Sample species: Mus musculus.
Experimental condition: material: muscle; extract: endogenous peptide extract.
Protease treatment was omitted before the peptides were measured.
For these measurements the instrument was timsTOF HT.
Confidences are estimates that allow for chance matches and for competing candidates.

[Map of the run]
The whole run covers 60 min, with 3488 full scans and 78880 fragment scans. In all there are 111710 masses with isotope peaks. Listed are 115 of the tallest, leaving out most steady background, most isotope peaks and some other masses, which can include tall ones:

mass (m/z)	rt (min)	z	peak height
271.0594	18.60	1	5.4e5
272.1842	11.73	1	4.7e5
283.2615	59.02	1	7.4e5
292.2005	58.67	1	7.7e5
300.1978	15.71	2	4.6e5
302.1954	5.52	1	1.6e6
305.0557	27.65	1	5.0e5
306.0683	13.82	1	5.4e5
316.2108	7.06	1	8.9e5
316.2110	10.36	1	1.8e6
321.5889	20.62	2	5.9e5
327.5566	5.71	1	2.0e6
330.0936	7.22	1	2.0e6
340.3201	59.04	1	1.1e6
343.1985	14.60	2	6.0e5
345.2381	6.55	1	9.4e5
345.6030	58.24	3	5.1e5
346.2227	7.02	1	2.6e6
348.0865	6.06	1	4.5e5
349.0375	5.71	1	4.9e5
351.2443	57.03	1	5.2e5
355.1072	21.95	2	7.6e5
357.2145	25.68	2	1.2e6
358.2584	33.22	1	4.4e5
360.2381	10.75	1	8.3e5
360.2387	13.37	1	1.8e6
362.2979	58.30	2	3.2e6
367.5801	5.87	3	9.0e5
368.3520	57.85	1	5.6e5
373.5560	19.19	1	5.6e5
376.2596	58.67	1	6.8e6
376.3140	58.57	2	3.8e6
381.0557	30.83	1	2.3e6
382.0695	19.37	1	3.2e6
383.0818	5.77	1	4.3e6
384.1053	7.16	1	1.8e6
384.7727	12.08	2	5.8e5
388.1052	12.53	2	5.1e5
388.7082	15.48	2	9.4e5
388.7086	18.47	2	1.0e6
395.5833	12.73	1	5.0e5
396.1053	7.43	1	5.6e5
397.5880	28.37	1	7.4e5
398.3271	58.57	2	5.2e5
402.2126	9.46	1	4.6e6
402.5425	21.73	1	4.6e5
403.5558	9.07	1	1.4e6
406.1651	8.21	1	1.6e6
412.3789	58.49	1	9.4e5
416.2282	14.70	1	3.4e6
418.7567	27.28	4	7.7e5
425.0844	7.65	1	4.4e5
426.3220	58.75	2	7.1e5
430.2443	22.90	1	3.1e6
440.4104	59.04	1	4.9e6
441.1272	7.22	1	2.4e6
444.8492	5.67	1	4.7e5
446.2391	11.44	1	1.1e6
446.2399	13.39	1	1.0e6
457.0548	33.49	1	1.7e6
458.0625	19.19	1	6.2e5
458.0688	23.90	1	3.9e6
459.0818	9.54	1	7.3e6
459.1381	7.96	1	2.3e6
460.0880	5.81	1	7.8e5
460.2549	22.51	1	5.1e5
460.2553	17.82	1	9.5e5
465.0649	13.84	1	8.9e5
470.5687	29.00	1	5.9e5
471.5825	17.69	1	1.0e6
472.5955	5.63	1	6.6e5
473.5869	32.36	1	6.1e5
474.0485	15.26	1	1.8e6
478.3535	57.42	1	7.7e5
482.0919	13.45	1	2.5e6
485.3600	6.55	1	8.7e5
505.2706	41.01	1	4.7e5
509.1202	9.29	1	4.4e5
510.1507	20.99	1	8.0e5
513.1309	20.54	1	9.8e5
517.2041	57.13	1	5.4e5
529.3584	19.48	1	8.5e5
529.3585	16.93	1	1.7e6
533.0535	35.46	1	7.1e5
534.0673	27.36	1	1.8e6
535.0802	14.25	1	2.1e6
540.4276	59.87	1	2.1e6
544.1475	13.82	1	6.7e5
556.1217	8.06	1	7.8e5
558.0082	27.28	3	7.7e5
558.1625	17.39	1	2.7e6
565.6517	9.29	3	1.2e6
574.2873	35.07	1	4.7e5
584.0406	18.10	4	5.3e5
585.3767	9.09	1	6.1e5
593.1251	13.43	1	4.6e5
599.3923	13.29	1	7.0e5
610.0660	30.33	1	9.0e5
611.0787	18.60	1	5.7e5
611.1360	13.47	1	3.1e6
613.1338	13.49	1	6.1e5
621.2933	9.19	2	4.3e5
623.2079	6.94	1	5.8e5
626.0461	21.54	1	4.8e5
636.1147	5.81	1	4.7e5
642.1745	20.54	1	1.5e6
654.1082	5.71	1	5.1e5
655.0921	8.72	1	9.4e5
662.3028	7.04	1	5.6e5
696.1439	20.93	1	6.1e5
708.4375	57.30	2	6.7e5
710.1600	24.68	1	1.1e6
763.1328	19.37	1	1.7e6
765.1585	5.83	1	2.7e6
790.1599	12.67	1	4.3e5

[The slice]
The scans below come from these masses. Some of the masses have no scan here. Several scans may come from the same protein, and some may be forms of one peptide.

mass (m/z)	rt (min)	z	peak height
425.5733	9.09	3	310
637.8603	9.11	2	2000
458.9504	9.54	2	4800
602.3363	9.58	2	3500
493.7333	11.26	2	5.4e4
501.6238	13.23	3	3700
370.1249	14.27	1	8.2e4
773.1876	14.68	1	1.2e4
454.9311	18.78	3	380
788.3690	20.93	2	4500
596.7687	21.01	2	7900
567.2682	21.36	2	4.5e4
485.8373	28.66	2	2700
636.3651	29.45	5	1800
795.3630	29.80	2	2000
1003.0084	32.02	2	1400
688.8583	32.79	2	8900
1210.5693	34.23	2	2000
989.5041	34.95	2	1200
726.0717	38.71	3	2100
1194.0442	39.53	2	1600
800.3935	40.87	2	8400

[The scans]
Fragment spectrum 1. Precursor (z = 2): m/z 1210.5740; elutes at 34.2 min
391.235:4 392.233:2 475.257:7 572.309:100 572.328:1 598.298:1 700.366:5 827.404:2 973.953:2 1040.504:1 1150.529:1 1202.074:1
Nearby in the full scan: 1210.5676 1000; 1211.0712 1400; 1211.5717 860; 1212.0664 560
Proposed peptide: QQPPFTQNVETTEGYQPPPVY (prob. 0.90)
Identified fragments: 475.26 -> y4, 572.31 -> y5, 700.37 -> y6, 1150.53 -> y10, 598.30 -> b5, 827.40 -> b7, 1040.50 -> b9, 1202.07 -> parent-NH3^2, 391.24 -> int. PPPV

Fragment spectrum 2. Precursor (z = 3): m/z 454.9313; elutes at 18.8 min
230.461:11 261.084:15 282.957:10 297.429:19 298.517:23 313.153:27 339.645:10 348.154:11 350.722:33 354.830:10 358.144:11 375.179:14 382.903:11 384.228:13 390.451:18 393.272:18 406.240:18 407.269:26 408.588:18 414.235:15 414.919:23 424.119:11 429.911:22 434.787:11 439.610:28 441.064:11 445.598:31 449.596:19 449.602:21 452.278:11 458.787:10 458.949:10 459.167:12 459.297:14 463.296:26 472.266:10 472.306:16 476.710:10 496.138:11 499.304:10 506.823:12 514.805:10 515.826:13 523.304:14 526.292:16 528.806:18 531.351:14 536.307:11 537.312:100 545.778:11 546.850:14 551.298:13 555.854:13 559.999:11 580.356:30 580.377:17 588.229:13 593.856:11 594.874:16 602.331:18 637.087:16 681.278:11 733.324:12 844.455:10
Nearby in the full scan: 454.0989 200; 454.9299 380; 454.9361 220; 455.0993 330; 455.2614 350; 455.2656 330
Proposed peptide: RKSSKLIMELTG (prob. 0.90)
Identified fragments: 350.72 -> b6^2, 407.27 -> b7^2, 537.31 -> b9^2, 593.86 -> b10^2, 528.81 -> b9-NH3^2

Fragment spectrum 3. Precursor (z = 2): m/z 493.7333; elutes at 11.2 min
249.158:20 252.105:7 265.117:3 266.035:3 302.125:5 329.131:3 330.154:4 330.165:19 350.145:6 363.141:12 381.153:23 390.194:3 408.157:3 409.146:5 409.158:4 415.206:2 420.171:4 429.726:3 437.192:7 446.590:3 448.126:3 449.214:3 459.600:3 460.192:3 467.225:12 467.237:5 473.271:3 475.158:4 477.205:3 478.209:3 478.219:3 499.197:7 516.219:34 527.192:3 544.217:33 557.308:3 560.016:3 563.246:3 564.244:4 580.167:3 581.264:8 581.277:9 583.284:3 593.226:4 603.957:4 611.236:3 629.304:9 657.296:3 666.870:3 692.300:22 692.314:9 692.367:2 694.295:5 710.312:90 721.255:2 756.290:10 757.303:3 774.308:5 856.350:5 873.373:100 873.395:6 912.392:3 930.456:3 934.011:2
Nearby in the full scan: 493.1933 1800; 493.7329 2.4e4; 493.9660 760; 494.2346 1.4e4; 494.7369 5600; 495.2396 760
Proposed peptide: IYENHPDV (prob. 0.99)
Identified fragments: 330.17 -> y3, 467.23 -> y4, 581.26 -> y5, 710.31 -> y6, 873.37 -> y7, 437.19 -> y7^2, 657.30 -> b5, 449.21 -> y4-H2O, 564.24 -> y5-NH3, 692.30 -> y6-H2O, 856.35 -> y7-NH3, 249.16 -> a2, 629.30 -> a5, 350.15 -> int. HPD, 363.14 -> int. ENH-H2O, 381.15 -> int. ENH, 544.22 -> int. YENH

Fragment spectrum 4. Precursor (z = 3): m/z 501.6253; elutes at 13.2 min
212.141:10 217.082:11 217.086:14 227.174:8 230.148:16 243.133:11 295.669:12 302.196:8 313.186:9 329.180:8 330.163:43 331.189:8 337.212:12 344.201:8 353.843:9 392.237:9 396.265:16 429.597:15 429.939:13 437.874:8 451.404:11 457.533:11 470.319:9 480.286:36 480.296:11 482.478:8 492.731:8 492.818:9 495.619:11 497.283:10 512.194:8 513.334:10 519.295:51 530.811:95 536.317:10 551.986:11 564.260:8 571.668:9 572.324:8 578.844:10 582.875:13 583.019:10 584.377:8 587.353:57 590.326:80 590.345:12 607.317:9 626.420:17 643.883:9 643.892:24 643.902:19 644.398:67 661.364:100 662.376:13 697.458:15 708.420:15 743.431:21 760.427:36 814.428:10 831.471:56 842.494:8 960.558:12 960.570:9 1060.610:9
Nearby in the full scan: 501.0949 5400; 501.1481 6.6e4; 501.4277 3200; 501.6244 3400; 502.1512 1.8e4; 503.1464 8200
Proposed peptide: SELITKAVAASKER (prob. 0.99)
Identified fragments: 519.30 -> y4, 590.33 -> y5, 295.67 -> y5^2, 661.36 -> y6, 331.19 -> y6^2, 760.43 -> y7, 831.47 -> y8, 480.29 -> y9^2, 1060.61 -> y10, 530.81 -> y10^2, 587.35 -> y11^2, 643.89 -> y12^2, 429.60 -> y12^3, 708.42 -> y13^2, 217.08 -> b2, 330.16 -> b3, 743.43 -> b7, 842.49 -> b8, 536.32 -> b11^2, 572.32 -> y5-H2O, 814.43 -> y8-NH3, 578.84 -> y11-NH3^2, 495.62 -> parent-H2O^3, 227.17 -> int. LI, 243.13 -> int. EL, 313.19 -> int. AVAA, 329.18 -> int. VAAS

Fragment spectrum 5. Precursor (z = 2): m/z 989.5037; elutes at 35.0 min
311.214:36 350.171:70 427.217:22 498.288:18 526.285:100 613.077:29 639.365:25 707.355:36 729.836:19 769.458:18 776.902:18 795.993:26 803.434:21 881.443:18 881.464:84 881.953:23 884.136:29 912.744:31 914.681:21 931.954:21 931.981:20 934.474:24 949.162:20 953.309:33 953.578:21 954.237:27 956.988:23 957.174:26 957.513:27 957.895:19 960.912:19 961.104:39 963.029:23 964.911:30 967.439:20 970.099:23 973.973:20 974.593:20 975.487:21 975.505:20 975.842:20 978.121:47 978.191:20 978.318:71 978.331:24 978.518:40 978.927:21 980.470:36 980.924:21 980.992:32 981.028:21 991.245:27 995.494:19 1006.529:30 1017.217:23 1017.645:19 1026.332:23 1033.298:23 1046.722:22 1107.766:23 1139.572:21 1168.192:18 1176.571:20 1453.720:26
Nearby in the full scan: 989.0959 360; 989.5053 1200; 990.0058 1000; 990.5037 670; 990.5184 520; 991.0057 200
Proposed peptide: SEPLVLYNQNLSNRPSF (prob. 0.99)
Identified fragments: 350.17 -> y3, 934.47 -> y8, 1176.57 -> y10, 881.46 -> y15^2, 427.22 -> b4, 526.29 -> b5, 639.37 -> b6, 498.29 -> a5, 980.99 -> parent-NH3^2

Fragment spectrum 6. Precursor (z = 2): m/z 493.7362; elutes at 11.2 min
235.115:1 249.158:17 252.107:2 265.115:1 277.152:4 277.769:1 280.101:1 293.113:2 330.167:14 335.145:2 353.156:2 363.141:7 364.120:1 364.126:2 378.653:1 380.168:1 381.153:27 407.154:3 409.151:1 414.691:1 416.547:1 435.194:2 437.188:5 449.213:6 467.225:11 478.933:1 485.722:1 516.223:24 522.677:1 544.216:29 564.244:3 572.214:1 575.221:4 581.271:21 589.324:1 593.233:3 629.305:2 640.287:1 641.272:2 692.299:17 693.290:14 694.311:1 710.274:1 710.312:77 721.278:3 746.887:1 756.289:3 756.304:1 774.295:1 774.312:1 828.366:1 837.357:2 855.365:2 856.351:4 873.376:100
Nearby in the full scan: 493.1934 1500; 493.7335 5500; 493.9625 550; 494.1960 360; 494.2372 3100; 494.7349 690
Same precursor as scan 3 and at about the same time. The peaks in common include that scan's y3, y4, y5, y6, y7 and y7^2.
Proposed peptide: IYENHPDV (prob. 0.99)
Identified fragments: 330.17 -> y3, 467.23 -> y4, 581.27 -> y5, 710.31 -> y6, 873.38 -> y7, 437.19 -> y7^2, 277.15 -> b2, 435.19 -> b7^2, 449.21 -> y4-H2O, 564.24 -> y5-NH3, 692.30 -> y6-H2O, 693.29 -> y6-NH3, 855.37 -> y7-H2O, 856.35 -> y7-NH3, 249.16 -> a2, 293.11 -> int. YE, 363.14 -> int. ENH-H2O, 381.15 -> int. ENH, 407.15 -> int. YEN, 544.22 -> int. YENH

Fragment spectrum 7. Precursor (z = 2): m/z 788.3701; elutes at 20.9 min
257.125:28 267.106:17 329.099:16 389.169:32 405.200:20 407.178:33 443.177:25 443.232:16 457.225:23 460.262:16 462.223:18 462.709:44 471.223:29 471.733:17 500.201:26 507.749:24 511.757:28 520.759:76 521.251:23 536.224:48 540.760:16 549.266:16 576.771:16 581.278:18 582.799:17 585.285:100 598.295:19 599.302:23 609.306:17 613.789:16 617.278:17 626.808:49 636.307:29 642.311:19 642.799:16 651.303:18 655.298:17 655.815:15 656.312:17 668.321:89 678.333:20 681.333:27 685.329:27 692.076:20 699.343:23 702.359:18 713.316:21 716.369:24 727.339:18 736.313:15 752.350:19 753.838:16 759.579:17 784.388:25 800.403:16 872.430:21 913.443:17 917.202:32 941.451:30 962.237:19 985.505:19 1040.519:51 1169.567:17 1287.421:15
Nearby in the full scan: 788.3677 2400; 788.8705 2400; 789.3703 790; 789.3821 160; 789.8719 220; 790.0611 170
Proposed peptide: QQPPFTQNVETTEG (prob. 0.90)
Identified fragments: 407.18 -> y4, 536.22 -> y5, 257.13 -> b2, 598.30 -> b5, 699.34 -> b6, 941.45 -> b8, 1040.52 -> b9, 1169.57 -> b10, 389.17 -> y4-H2O, 617.28 -> y6-H2O, 581.28 -> b5-NH3, 681.33 -> b6-H2O, 443.23 -> int. PPFT, 471.22 -> int. QNVE, 685.33 -> int. PPFTQN

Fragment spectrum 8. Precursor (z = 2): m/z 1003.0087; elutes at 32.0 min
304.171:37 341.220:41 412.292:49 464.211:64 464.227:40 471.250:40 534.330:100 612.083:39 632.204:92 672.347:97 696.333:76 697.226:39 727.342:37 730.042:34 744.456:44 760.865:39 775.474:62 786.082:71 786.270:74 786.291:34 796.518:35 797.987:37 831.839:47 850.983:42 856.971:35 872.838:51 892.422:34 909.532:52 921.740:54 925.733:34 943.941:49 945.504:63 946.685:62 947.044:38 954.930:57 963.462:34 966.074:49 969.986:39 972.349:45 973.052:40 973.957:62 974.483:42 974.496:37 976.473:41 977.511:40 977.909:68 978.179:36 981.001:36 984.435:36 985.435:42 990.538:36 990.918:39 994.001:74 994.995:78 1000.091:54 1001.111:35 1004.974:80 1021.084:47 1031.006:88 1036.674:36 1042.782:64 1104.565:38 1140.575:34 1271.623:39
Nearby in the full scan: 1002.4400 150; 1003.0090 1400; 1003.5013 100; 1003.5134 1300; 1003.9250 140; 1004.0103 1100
Proposed peptide: EPLVLYNQNLSNRPSFN (prob. 0.60); or PAGMTSTRVKPMSAPSRSSG (prob. 0.15)
The evidence is split between these peptides.
Identified fragments, taking the likeliest candidate: 464.21 -> y4, 727.34 -> y12^2, 534.33 -> b5-H2O, 994.00 -> parent-H2O^2

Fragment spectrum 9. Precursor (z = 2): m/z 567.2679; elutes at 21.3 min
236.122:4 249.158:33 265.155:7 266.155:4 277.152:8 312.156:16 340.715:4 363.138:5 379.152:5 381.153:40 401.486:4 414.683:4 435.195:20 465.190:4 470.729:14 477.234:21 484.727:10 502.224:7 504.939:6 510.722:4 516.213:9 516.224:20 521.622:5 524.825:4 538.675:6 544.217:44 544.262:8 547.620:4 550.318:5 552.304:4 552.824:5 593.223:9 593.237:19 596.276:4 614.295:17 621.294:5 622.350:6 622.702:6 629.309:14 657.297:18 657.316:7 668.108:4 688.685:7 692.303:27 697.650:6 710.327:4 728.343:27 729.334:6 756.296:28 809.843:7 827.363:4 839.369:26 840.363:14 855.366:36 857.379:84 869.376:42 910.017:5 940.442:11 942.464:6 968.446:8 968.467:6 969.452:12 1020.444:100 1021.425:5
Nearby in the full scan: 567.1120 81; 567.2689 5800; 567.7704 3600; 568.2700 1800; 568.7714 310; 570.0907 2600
Compared with scan 6, the neutral mass is about 147.06 Da heavier. The peaks in common include scan 6's b2 and b7^2. Shifted by that mass: scan 6's y3 to 477.23 (y4 here), y4 to 614.30 (y5 here), y5 to 728.34 (y6 here), y6 to 857.38 (y7 here), y7 to 1020.44 (y8 here).
Proposed peptide: IYENHPDVF (prob. 0.99)
Identified fragments: 265.16 -> y2, 477.23 -> y4, 614.30 -> y5, 728.34 -> y6, 857.38 -> y7, 1020.44 -> y8, 510.72 -> y8^2, 277.15 -> b2, 657.30 -> b5, 869.38 -> b7, 435.20 -> b7^2, 968.45 -> b8, 484.73 -> b8^2, 596.28 -> y5-H2O, 710.33 -> y6-H2O, 839.37 -> y7-H2O, 840.36 -> y7-NH3, 502.22 -> b4-H2O, 249.16 -> a2, 312.16 -> int. PDV, 363.14 -> int. ENH-H2O, 381.15 -> int. ENH, 544.22 -> int. YENH

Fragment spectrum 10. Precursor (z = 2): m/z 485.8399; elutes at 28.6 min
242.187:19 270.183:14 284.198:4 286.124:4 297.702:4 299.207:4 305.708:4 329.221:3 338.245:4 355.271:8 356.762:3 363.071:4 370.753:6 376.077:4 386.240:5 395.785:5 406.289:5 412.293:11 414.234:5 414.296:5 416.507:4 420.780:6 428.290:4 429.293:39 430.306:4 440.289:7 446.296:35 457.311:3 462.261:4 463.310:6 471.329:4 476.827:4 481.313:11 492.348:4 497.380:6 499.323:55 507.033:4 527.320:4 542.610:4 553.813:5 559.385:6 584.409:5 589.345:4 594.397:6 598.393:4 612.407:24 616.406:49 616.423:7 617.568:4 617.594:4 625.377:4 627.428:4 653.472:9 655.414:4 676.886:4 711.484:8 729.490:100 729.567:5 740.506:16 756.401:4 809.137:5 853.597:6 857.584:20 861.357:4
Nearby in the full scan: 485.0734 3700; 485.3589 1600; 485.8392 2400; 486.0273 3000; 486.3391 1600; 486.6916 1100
Proposed peptide: IKLGLKSLV (prob. 0.99)
Identified fragments: 446.30 -> y4, 559.39 -> y5, 616.41 -> y6, 729.49 -> y7, 857.58 -> y8, 429.29 -> y8^2, 242.19 -> b2, 355.27 -> b3, 412.29 -> b4, 653.47 -> b6, 740.51 -> b7, 370.75 -> b7^2, 853.60 -> b8, 428.29 -> y4-H2O, 598.39 -> y6-H2O, 711.48 -> y7-H2O, 420.78 -> y8-NH3^2, 338.25 -> b3-NH3, 476.83 -> parent-H2O^2, 284.20 -> int. LGL, 299.21 -> int. KLG, 329.22 -> int. LKS, 386.24 -> int. GLKS

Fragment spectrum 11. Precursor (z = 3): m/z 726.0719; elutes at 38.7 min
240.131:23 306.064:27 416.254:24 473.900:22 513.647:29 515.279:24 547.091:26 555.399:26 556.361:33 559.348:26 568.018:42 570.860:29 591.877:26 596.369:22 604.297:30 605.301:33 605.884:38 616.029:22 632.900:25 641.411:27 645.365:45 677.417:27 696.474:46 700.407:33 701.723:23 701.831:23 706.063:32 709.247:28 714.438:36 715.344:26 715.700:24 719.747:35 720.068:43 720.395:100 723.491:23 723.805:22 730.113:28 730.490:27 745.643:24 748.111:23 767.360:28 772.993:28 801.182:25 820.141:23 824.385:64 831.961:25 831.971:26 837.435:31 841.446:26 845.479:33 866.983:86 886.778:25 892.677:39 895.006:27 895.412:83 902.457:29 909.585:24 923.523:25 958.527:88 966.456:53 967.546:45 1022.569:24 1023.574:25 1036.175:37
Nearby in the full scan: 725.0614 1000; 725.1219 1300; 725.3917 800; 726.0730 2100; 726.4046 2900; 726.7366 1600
Proposed peptide: SGVSLAALKKALAAAGYDVEKN (prob. 0.90)
Identified fragments: 604.30 -> y5, 767.36 -> y6, 824.39 -> y7, 895.41 -> y8, 966.46 -> y9, 866.98 -> y17^2, 923.52 -> y18^2, 515.28 -> b6, 605.88 -> b13^2, 641.41 -> b14^2, 958.53 -> b20^2, 1022.57 -> b21^2, 720.07 -> parent-H2O^3, 720.40 -> parent-NH3^3

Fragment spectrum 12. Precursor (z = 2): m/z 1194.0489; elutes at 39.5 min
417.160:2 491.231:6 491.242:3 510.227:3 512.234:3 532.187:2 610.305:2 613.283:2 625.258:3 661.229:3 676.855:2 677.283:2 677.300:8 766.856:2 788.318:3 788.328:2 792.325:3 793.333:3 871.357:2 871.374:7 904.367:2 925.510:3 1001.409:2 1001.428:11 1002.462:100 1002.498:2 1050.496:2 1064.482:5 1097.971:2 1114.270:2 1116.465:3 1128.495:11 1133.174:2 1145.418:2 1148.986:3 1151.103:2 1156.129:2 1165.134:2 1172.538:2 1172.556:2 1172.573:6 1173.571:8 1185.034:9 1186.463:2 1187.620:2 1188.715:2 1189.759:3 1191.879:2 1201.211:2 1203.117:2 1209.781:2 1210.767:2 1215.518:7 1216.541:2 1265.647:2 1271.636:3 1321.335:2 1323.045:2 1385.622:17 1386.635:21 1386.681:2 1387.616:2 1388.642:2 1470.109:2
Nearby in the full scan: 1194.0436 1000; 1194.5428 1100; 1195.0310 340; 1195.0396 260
Proposed peptide: SGEHVDYNVDVGIPLDGETEEL (prob. 0.99)
Identified fragments: 491.23 -> y4, 677.30 -> y6, 792.33 -> y7, 1002.46 -> y9, 1172.57 -> y11, 1271.64 -> y12, 1386.68 -> y13, 510.23 -> b5, 625.26 -> b6, 788.32 -> b7, 1001.43 -> b9, 1116.47 -> b10, 1215.52 -> b11, 1385.62 -> b13, 1128.50 -> b21^2, 1185.03 -> parent-H2O^2, 417.16 -> int. GETE, 512.23 -> int. PLDGE, 613.28 -> int. PLDGET, 1386.64 -> b13 iso1

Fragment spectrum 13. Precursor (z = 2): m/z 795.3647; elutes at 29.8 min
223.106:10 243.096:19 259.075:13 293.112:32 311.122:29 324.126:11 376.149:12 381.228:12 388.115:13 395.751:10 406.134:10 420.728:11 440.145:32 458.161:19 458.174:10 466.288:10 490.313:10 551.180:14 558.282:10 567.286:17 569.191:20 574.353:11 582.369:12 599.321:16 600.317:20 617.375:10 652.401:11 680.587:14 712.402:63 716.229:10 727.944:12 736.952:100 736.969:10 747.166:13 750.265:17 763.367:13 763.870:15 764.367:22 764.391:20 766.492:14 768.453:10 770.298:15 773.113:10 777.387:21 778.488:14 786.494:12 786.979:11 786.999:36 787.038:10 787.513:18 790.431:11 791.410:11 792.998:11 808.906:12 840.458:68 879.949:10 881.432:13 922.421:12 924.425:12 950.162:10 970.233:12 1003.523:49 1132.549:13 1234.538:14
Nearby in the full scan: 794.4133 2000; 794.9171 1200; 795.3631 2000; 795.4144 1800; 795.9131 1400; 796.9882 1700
Proposed peptide: [+42.0106]-AEISRIQYEM[+15.9949]EY (prob. 0.99)
Identified fragments: 311.12 -> y2, 458.16 -> y3, 750.27 -> y5, 1234.54 -> y9, 243.10 -> b2, 599.32 -> b5, 712.40 -> b6, 840.46 -> b7, 420.73 -> b7^2, 1003.52 -> b8, 1132.55 -> b9, 293.11 -> y2-H2O, 440.15 -> y3-H2O, 569.19 -> y4-H2O, 558.28 -> b9-NH3^2, 763.37 -> parent-CH4SO^2, 763.87 -> parent-CH4SO^2 iso1, 764.37 -> parent-CH4SO^2 iso2

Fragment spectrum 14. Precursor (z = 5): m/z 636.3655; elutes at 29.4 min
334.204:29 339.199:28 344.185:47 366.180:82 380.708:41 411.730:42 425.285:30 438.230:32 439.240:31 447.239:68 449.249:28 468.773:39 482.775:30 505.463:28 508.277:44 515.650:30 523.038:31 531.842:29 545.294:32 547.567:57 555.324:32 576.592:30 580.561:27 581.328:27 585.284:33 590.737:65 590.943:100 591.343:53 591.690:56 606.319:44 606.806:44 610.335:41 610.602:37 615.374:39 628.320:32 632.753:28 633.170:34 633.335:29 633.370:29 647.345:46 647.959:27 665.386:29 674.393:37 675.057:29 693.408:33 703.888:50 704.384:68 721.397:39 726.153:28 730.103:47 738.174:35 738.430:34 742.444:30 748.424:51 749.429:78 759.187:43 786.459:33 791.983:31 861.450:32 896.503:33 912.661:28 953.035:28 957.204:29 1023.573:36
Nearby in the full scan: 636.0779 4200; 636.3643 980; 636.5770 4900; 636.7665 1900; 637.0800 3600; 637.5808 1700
Proposed peptide: unknown

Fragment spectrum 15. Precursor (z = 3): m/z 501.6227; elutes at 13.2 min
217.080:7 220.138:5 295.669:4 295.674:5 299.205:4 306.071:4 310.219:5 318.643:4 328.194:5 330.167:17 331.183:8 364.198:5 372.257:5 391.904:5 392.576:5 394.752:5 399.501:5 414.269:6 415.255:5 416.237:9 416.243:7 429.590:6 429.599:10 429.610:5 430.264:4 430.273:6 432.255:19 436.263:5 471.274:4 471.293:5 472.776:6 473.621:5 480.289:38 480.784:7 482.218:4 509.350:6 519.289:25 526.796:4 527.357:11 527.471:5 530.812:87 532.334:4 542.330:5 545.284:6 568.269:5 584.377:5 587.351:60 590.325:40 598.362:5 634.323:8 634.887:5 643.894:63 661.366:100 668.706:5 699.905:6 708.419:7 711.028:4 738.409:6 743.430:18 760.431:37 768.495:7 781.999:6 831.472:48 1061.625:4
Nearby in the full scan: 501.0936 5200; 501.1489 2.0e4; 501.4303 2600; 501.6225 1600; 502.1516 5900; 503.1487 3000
Same precursor as scan 4 and at about the same time. The peaks in common include scan 4's y7, y8, y9^2, y10^2, y11^2, y12^2, y12^3 and y13^2.
Proposed peptide: SELITKAVAASKER (prob. 0.99)
Identified fragments: 432.26 -> y3, 519.29 -> y4, 590.33 -> y5, 295.67 -> y5^2, 661.37 -> y6, 331.18 -> y6^2, 760.43 -> y7, 831.47 -> y8, 416.24 -> y8^2, 480.29 -> y9^2, 530.81 -> y10^2, 587.35 -> y11^2, 391.90 -> y11^3, 643.89 -> y12^2, 429.60 -> y12^3, 708.42 -> y13^2, 217.08 -> b2, 330.17 -> b3, 743.43 -> b7, 471.27 -> y9-H2O^2, 634.89 -> y12-H2O^2, 699.91 -> y13-NH3^2, 414.27 -> int. ITKA

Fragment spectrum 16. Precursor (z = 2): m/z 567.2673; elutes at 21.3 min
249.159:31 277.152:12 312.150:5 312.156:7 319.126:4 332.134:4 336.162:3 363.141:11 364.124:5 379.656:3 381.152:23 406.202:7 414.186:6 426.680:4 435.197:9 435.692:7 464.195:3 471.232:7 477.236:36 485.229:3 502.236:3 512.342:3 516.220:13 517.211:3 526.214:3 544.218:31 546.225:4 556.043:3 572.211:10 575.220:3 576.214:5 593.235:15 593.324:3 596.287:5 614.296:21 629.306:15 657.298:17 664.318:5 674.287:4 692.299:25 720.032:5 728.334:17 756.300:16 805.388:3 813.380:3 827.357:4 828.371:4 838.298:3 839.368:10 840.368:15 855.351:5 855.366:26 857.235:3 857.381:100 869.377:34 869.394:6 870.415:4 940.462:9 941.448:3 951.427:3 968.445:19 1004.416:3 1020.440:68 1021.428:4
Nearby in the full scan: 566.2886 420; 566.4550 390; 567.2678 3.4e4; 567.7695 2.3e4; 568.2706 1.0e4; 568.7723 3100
The same precursor as scan 9 and at about the same time. The peaks in common include that scan's b7, b7^2, b8, y4, y5, y6, y7 and y8.
Proposed peptide: IYENHPDVF (prob. 0.99)
Identified fragments: 477.24 -> y4, 614.30 -> y5, 728.33 -> y6, 857.38 -> y7, 1020.44 -> y8, 277.15 -> b2, 406.20 -> b3, 657.30 -> b5, 869.38 -> b7, 435.20 -> b7^2, 968.45 -> b8, 596.29 -> y5-H2O, 839.37 -> y7-H2O, 840.37 -> y7-NH3, 502.24 -> b4-H2O, 426.68 -> b7-NH3^2, 951.43 -> b8-NH3, 249.16 -> a2, 629.31 -> a5, 312.16 -> int. PDV, 363.14 -> int. ENH-H2O, 381.15 -> int. ENH, 544.22 -> int. YENH

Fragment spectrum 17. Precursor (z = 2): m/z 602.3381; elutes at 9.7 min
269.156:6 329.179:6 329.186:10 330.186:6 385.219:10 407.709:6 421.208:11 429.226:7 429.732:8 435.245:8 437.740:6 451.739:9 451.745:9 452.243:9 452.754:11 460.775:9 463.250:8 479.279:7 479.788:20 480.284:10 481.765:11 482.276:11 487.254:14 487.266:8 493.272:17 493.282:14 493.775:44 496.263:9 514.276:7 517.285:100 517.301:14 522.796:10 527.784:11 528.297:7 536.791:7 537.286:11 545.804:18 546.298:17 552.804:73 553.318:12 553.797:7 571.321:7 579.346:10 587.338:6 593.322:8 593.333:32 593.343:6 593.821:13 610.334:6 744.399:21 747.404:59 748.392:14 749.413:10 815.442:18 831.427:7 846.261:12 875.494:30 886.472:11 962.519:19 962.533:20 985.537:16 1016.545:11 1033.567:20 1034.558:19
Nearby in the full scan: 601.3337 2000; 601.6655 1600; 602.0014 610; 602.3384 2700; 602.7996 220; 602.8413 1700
Proposed peptide: VAASKERSGVSL (prob. 0.99)
Identified fragments: 747.40 -> y7, 875.49 -> y8, 962.53 -> y9, 481.77 -> y9^2, 1033.57 -> y10, 517.29 -> y10^2, 552.80 -> y11^2, 329.18 -> b4, 886.47 -> b9, 985.54 -> b10, 493.27 -> b10^2, 536.79 -> b11^2, 429.73 -> y8-NH3^2, 1016.55 -> y10-NH3, 527.78 -> b11-H2O^2, 593.33 -> parent-H2O^2, 593.82 -> parent-NH3^2

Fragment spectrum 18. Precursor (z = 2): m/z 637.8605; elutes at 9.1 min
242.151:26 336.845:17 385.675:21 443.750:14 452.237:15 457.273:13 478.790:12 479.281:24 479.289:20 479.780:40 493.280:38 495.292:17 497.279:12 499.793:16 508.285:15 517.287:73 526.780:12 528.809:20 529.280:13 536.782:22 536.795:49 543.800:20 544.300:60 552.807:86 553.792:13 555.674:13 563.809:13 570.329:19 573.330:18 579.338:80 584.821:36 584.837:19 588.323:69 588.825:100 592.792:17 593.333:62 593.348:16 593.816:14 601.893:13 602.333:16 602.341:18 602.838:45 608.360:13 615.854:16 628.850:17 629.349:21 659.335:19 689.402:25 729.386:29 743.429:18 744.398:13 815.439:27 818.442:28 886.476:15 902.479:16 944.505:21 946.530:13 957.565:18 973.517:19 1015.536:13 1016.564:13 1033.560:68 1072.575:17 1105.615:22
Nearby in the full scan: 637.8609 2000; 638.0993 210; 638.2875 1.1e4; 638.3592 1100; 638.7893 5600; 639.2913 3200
Against scan 17, the neutral mass is about 71.04 Da heavier. Recurring here: scan 17's b9, b10^2 and b11^2. Shifted by that mass, divided by the ion's charge: that scan's y7 to 818.44 (y8 here), y8 to 946.53 (y9 here), y9 to 1033.56 (y10 here), y9^2 to 517.29 (y10^2 here), y10^2 to 552.81 (y11^2 here).
Proposed peptide: VAASKERSGVSLA (prob. 0.99)
Identified fragments: 689.40 -> y7, 818.44 -> y8, 946.53 -> y9, 1033.56 -> y10, 517.29 -> y10^2, 552.81 -> y11^2, 588.32 -> y12^2, 242.15 -> b3, 457.27 -> b5, 886.48 -> b9, 493.28 -> b10^2, 1072.58 -> b11, 536.80 -> b11^2, 593.33 -> b12^2, 1015.54 -> y10-H2O, 508.29 -> y10-H2O^2, 543.80 -> y11-H2O^2, 544.30 -> y11-NH3^2, 584.82 -> b12-NH3^2, 628.85 -> parent-H2O^2, 629.35 -> parent-NH3^2, 588.83 -> y12^2 iso1

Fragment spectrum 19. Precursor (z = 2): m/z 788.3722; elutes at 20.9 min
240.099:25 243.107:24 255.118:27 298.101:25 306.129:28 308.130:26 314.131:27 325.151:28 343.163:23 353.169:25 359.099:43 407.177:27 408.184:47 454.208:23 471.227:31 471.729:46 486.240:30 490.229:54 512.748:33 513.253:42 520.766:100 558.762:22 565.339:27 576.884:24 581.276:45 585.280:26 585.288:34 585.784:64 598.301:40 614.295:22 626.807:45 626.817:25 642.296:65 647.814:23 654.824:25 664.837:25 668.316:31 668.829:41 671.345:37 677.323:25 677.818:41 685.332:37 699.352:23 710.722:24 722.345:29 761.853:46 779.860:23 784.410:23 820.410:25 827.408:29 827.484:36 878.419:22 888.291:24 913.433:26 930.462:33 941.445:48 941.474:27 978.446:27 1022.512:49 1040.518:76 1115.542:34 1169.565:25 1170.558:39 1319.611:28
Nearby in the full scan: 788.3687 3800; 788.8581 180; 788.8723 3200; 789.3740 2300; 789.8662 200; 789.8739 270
Same precursor as scan 7 and at about the same time. Shared peaks include that scan's b5, b6, b8, b9, b10 and y4.
Proposed peptide: QQPPFTQNVETTEG (prob. 0.99)
Identified fragments: 306.13 -> y3, 407.18 -> y4, 978.45 -> y9, 1319.61 -> y12, 598.30 -> b5, 699.35 -> b6, 827.41 -> b7, 941.45 -> b8, 1040.52 -> b9, 1169.57 -> b10, 240.10 -> b2-NH3, 581.28 -> b5-NH3, 1022.51 -> b9-H2O, 779.86 -> parent-NH3^2, 325.15 -> int. NVE-H2O, 343.16 -> int. NVE, 685.33 -> int. PPFTQN

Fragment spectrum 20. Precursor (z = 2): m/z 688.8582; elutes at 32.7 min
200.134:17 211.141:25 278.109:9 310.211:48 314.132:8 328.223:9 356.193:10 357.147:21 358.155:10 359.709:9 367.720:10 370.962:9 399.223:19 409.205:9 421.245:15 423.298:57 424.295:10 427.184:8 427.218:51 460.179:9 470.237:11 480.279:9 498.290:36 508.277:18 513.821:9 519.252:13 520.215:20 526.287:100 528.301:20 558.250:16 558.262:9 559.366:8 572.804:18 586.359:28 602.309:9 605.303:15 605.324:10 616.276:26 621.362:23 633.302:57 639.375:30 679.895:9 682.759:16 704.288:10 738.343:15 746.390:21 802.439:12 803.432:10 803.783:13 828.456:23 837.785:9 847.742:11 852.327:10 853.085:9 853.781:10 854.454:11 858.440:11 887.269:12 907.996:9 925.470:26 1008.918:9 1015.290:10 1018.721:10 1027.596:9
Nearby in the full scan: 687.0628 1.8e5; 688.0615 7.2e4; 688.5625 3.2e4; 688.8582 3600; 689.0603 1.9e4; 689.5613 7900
Relative to scan 5, the neutral mass is about 601.29 Da lighter. The peaks in common include that scan's b4, b5 and b6.
Proposed peptide: SEPLVLYNQNLS (prob. 0.90)
Identified fragments: 738.34 -> y6, 314.13 -> b3, 427.22 -> b4, 526.29 -> b5, 639.38 -> b6, 802.44 -> b7, 558.25 -> y5-NH3, 409.21 -> b4-H2O, 508.28 -> b5-H2O, 621.36 -> b6-H2O, 399.22 -> a4, 498.29 -> a5, 310.21 -> int. PLV, 356.19 -> int. QNL, 423.30 -> int. PLVL, 470.24 -> int. NQNL, 520.22 -> int. YNQN, 586.36 -> int. PLVLY

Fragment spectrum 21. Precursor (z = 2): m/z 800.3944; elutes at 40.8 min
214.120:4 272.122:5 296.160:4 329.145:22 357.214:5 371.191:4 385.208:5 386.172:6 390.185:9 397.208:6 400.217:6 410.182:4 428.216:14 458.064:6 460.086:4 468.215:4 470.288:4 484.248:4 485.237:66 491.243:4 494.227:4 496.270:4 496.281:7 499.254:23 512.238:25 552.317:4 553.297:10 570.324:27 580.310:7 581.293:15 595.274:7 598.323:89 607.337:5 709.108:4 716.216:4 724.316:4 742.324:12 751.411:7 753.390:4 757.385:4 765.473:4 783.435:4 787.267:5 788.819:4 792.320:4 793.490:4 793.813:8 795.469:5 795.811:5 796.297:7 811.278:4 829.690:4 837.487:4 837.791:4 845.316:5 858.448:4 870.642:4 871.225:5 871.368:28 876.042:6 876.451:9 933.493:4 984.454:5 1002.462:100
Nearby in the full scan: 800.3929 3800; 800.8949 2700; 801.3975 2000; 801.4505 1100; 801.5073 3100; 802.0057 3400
Against scan 12, the neutral mass is about 787.31 Da lighter. Recurring here: that scan's y4, y7 and y9. Moved by the same mass: scan 12's b9 to 214.12 (b2 here), b11 to 428.22 (b4 here), b13 to 598.32 (b6 here).
Proposed peptide: NVDVGIPLDGETEEL (prob. 0.99)
Identified fragments: 390.19 -> y3, 491.24 -> y4, 792.32 -> y7, 1002.46 -> y9, 214.12 -> b2, 329.15 -> b3, 428.22 -> b4, 485.24 -> b5, 598.32 -> b6, 984.45 -> y9-H2O, 468.22 -> b5-NH3, 580.31 -> b6-H2O, 581.29 -> b6-NH3, 400.22 -> a4, 570.32 -> a6, 371.19 -> int. VDVG, 385.21 -> int. DVGI, 512.24 -> int. PLDGE

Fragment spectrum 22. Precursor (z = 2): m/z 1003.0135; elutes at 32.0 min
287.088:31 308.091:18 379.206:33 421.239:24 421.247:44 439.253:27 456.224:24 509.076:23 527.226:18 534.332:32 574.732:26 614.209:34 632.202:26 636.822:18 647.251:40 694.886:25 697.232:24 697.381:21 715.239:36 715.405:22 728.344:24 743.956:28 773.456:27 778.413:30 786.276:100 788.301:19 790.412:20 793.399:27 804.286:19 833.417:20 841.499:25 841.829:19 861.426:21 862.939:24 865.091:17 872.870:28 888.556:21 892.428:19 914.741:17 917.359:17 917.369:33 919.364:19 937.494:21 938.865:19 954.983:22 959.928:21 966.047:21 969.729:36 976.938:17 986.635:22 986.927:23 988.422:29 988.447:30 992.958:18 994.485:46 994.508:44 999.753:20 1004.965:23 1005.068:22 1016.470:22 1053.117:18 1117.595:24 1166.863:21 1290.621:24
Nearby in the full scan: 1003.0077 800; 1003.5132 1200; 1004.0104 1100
Proposed peptide: EPLVLYNQNLSNRPSFN (prob. 0.60)
Identified fragments: 1290.62 -> y11, 833.42 -> y14^2, 439.25 -> b4, 715.41 -> b6, 421.25 -> b4-H2O, 534.33 -> b5-H2O, 697.38 -> b6-H2O, 994.51 -> parent-NH3^2

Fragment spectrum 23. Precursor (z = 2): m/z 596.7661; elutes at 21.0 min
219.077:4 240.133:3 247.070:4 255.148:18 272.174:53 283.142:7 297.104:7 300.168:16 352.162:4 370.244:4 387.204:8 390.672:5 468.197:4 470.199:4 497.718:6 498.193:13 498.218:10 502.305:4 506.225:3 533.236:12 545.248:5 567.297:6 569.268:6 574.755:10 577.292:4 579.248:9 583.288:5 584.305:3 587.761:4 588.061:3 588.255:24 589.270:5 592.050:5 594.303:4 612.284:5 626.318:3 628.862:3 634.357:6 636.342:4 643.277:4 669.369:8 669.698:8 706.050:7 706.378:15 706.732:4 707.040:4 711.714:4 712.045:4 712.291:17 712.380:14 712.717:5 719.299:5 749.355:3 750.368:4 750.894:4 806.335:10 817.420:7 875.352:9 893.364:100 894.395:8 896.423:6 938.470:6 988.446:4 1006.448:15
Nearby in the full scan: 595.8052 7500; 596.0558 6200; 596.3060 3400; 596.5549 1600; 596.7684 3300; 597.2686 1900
Proposed peptide: WLSSGEHVDY (prob. 0.99)
Identified fragments: 297.10 -> y2, 533.24 -> y4, 719.30 -> y6, 806.34 -> y7, 893.36 -> y8, 1006.45 -> y9, 300.17 -> b2, 387.20 -> b3, 896.42 -> b8, 506.23 -> b9^2, 875.35 -> y8-H2O, 988.45 -> y9-H2O, 272.17 -> a2, 587.76 -> parent-H2O^2, 588.26 -> parent-NH3^2, 352.16 -> int. HVD

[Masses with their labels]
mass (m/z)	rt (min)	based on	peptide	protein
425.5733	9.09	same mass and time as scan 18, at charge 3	VAASKERSGVSLA	H1-3 (or a close relative)
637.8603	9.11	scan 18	VAASKERSGVSLA	H1-3 (or a close relative)
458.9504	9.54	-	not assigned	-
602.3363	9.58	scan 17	VAASKERSGVSL	H1-3 (or a close relative)
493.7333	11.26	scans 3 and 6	IYENHPDV	Myoz1
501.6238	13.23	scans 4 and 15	SELITKAVAASKER	H1-3 (or a close relative)
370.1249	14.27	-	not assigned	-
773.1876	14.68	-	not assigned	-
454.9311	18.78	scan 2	RKSSKLIMELTG	Myoz1
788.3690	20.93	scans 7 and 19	QQPPFTQNVETTEG	Syngr2
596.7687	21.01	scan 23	WLSSGEHVDY	Myoz1
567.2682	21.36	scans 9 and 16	IYENHPDVF	Myoz1
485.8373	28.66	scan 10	IKLGLKSLV	H1-3 (or a close relative)
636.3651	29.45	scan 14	not assigned	-
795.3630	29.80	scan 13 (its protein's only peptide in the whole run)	[+42.0106]-AEISRIQYEM[+15.9949]EY	Mff (rests on one peptide)
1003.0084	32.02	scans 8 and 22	EPLVLYNQNLSNRPSFN (uncertain)	Myoz1, if the peptide is right
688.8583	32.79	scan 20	SEPLVLYNQNLS	Myoz1
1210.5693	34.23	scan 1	QQPPFTQNVETTEGYQPPPVY	Syngr2
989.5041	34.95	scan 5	SEPLVLYNQNLSNRPSF	Myoz1
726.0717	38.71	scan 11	SGVSLAALKKALAAAGYDVEKN	H1-3 (or a close relative)
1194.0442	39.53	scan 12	SGEHVDYNVDVGIPLDGETEEL	Myoz1
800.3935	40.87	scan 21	NVDVGIPLDGETEEL	Myoz1

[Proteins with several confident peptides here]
- Scans 1, 7 and 19: 2 peptides of Synaptogyrin-2 (Syngr2, O55101). These scans cover residues 204-224 of its 224 residues.
- Scans 2, 3, 5, 6, 9, 12, 16, 20, 21 and 23: 8 peptides of Myozenin-1 (Myoz1, Q9JK37). These scans cover residues 13-24, 71-79, 249-265 and 272-296 of its 296 residues. Scans 8 and 22 may belong here too.
- Scans 4, 10, 11, 15, 17 and 18: 5 peptides of Histone H1.3 (H1-3, P43277). These scans cover residues 42-77 and 81-89 of its 221 residues. Each could also come from a close relative.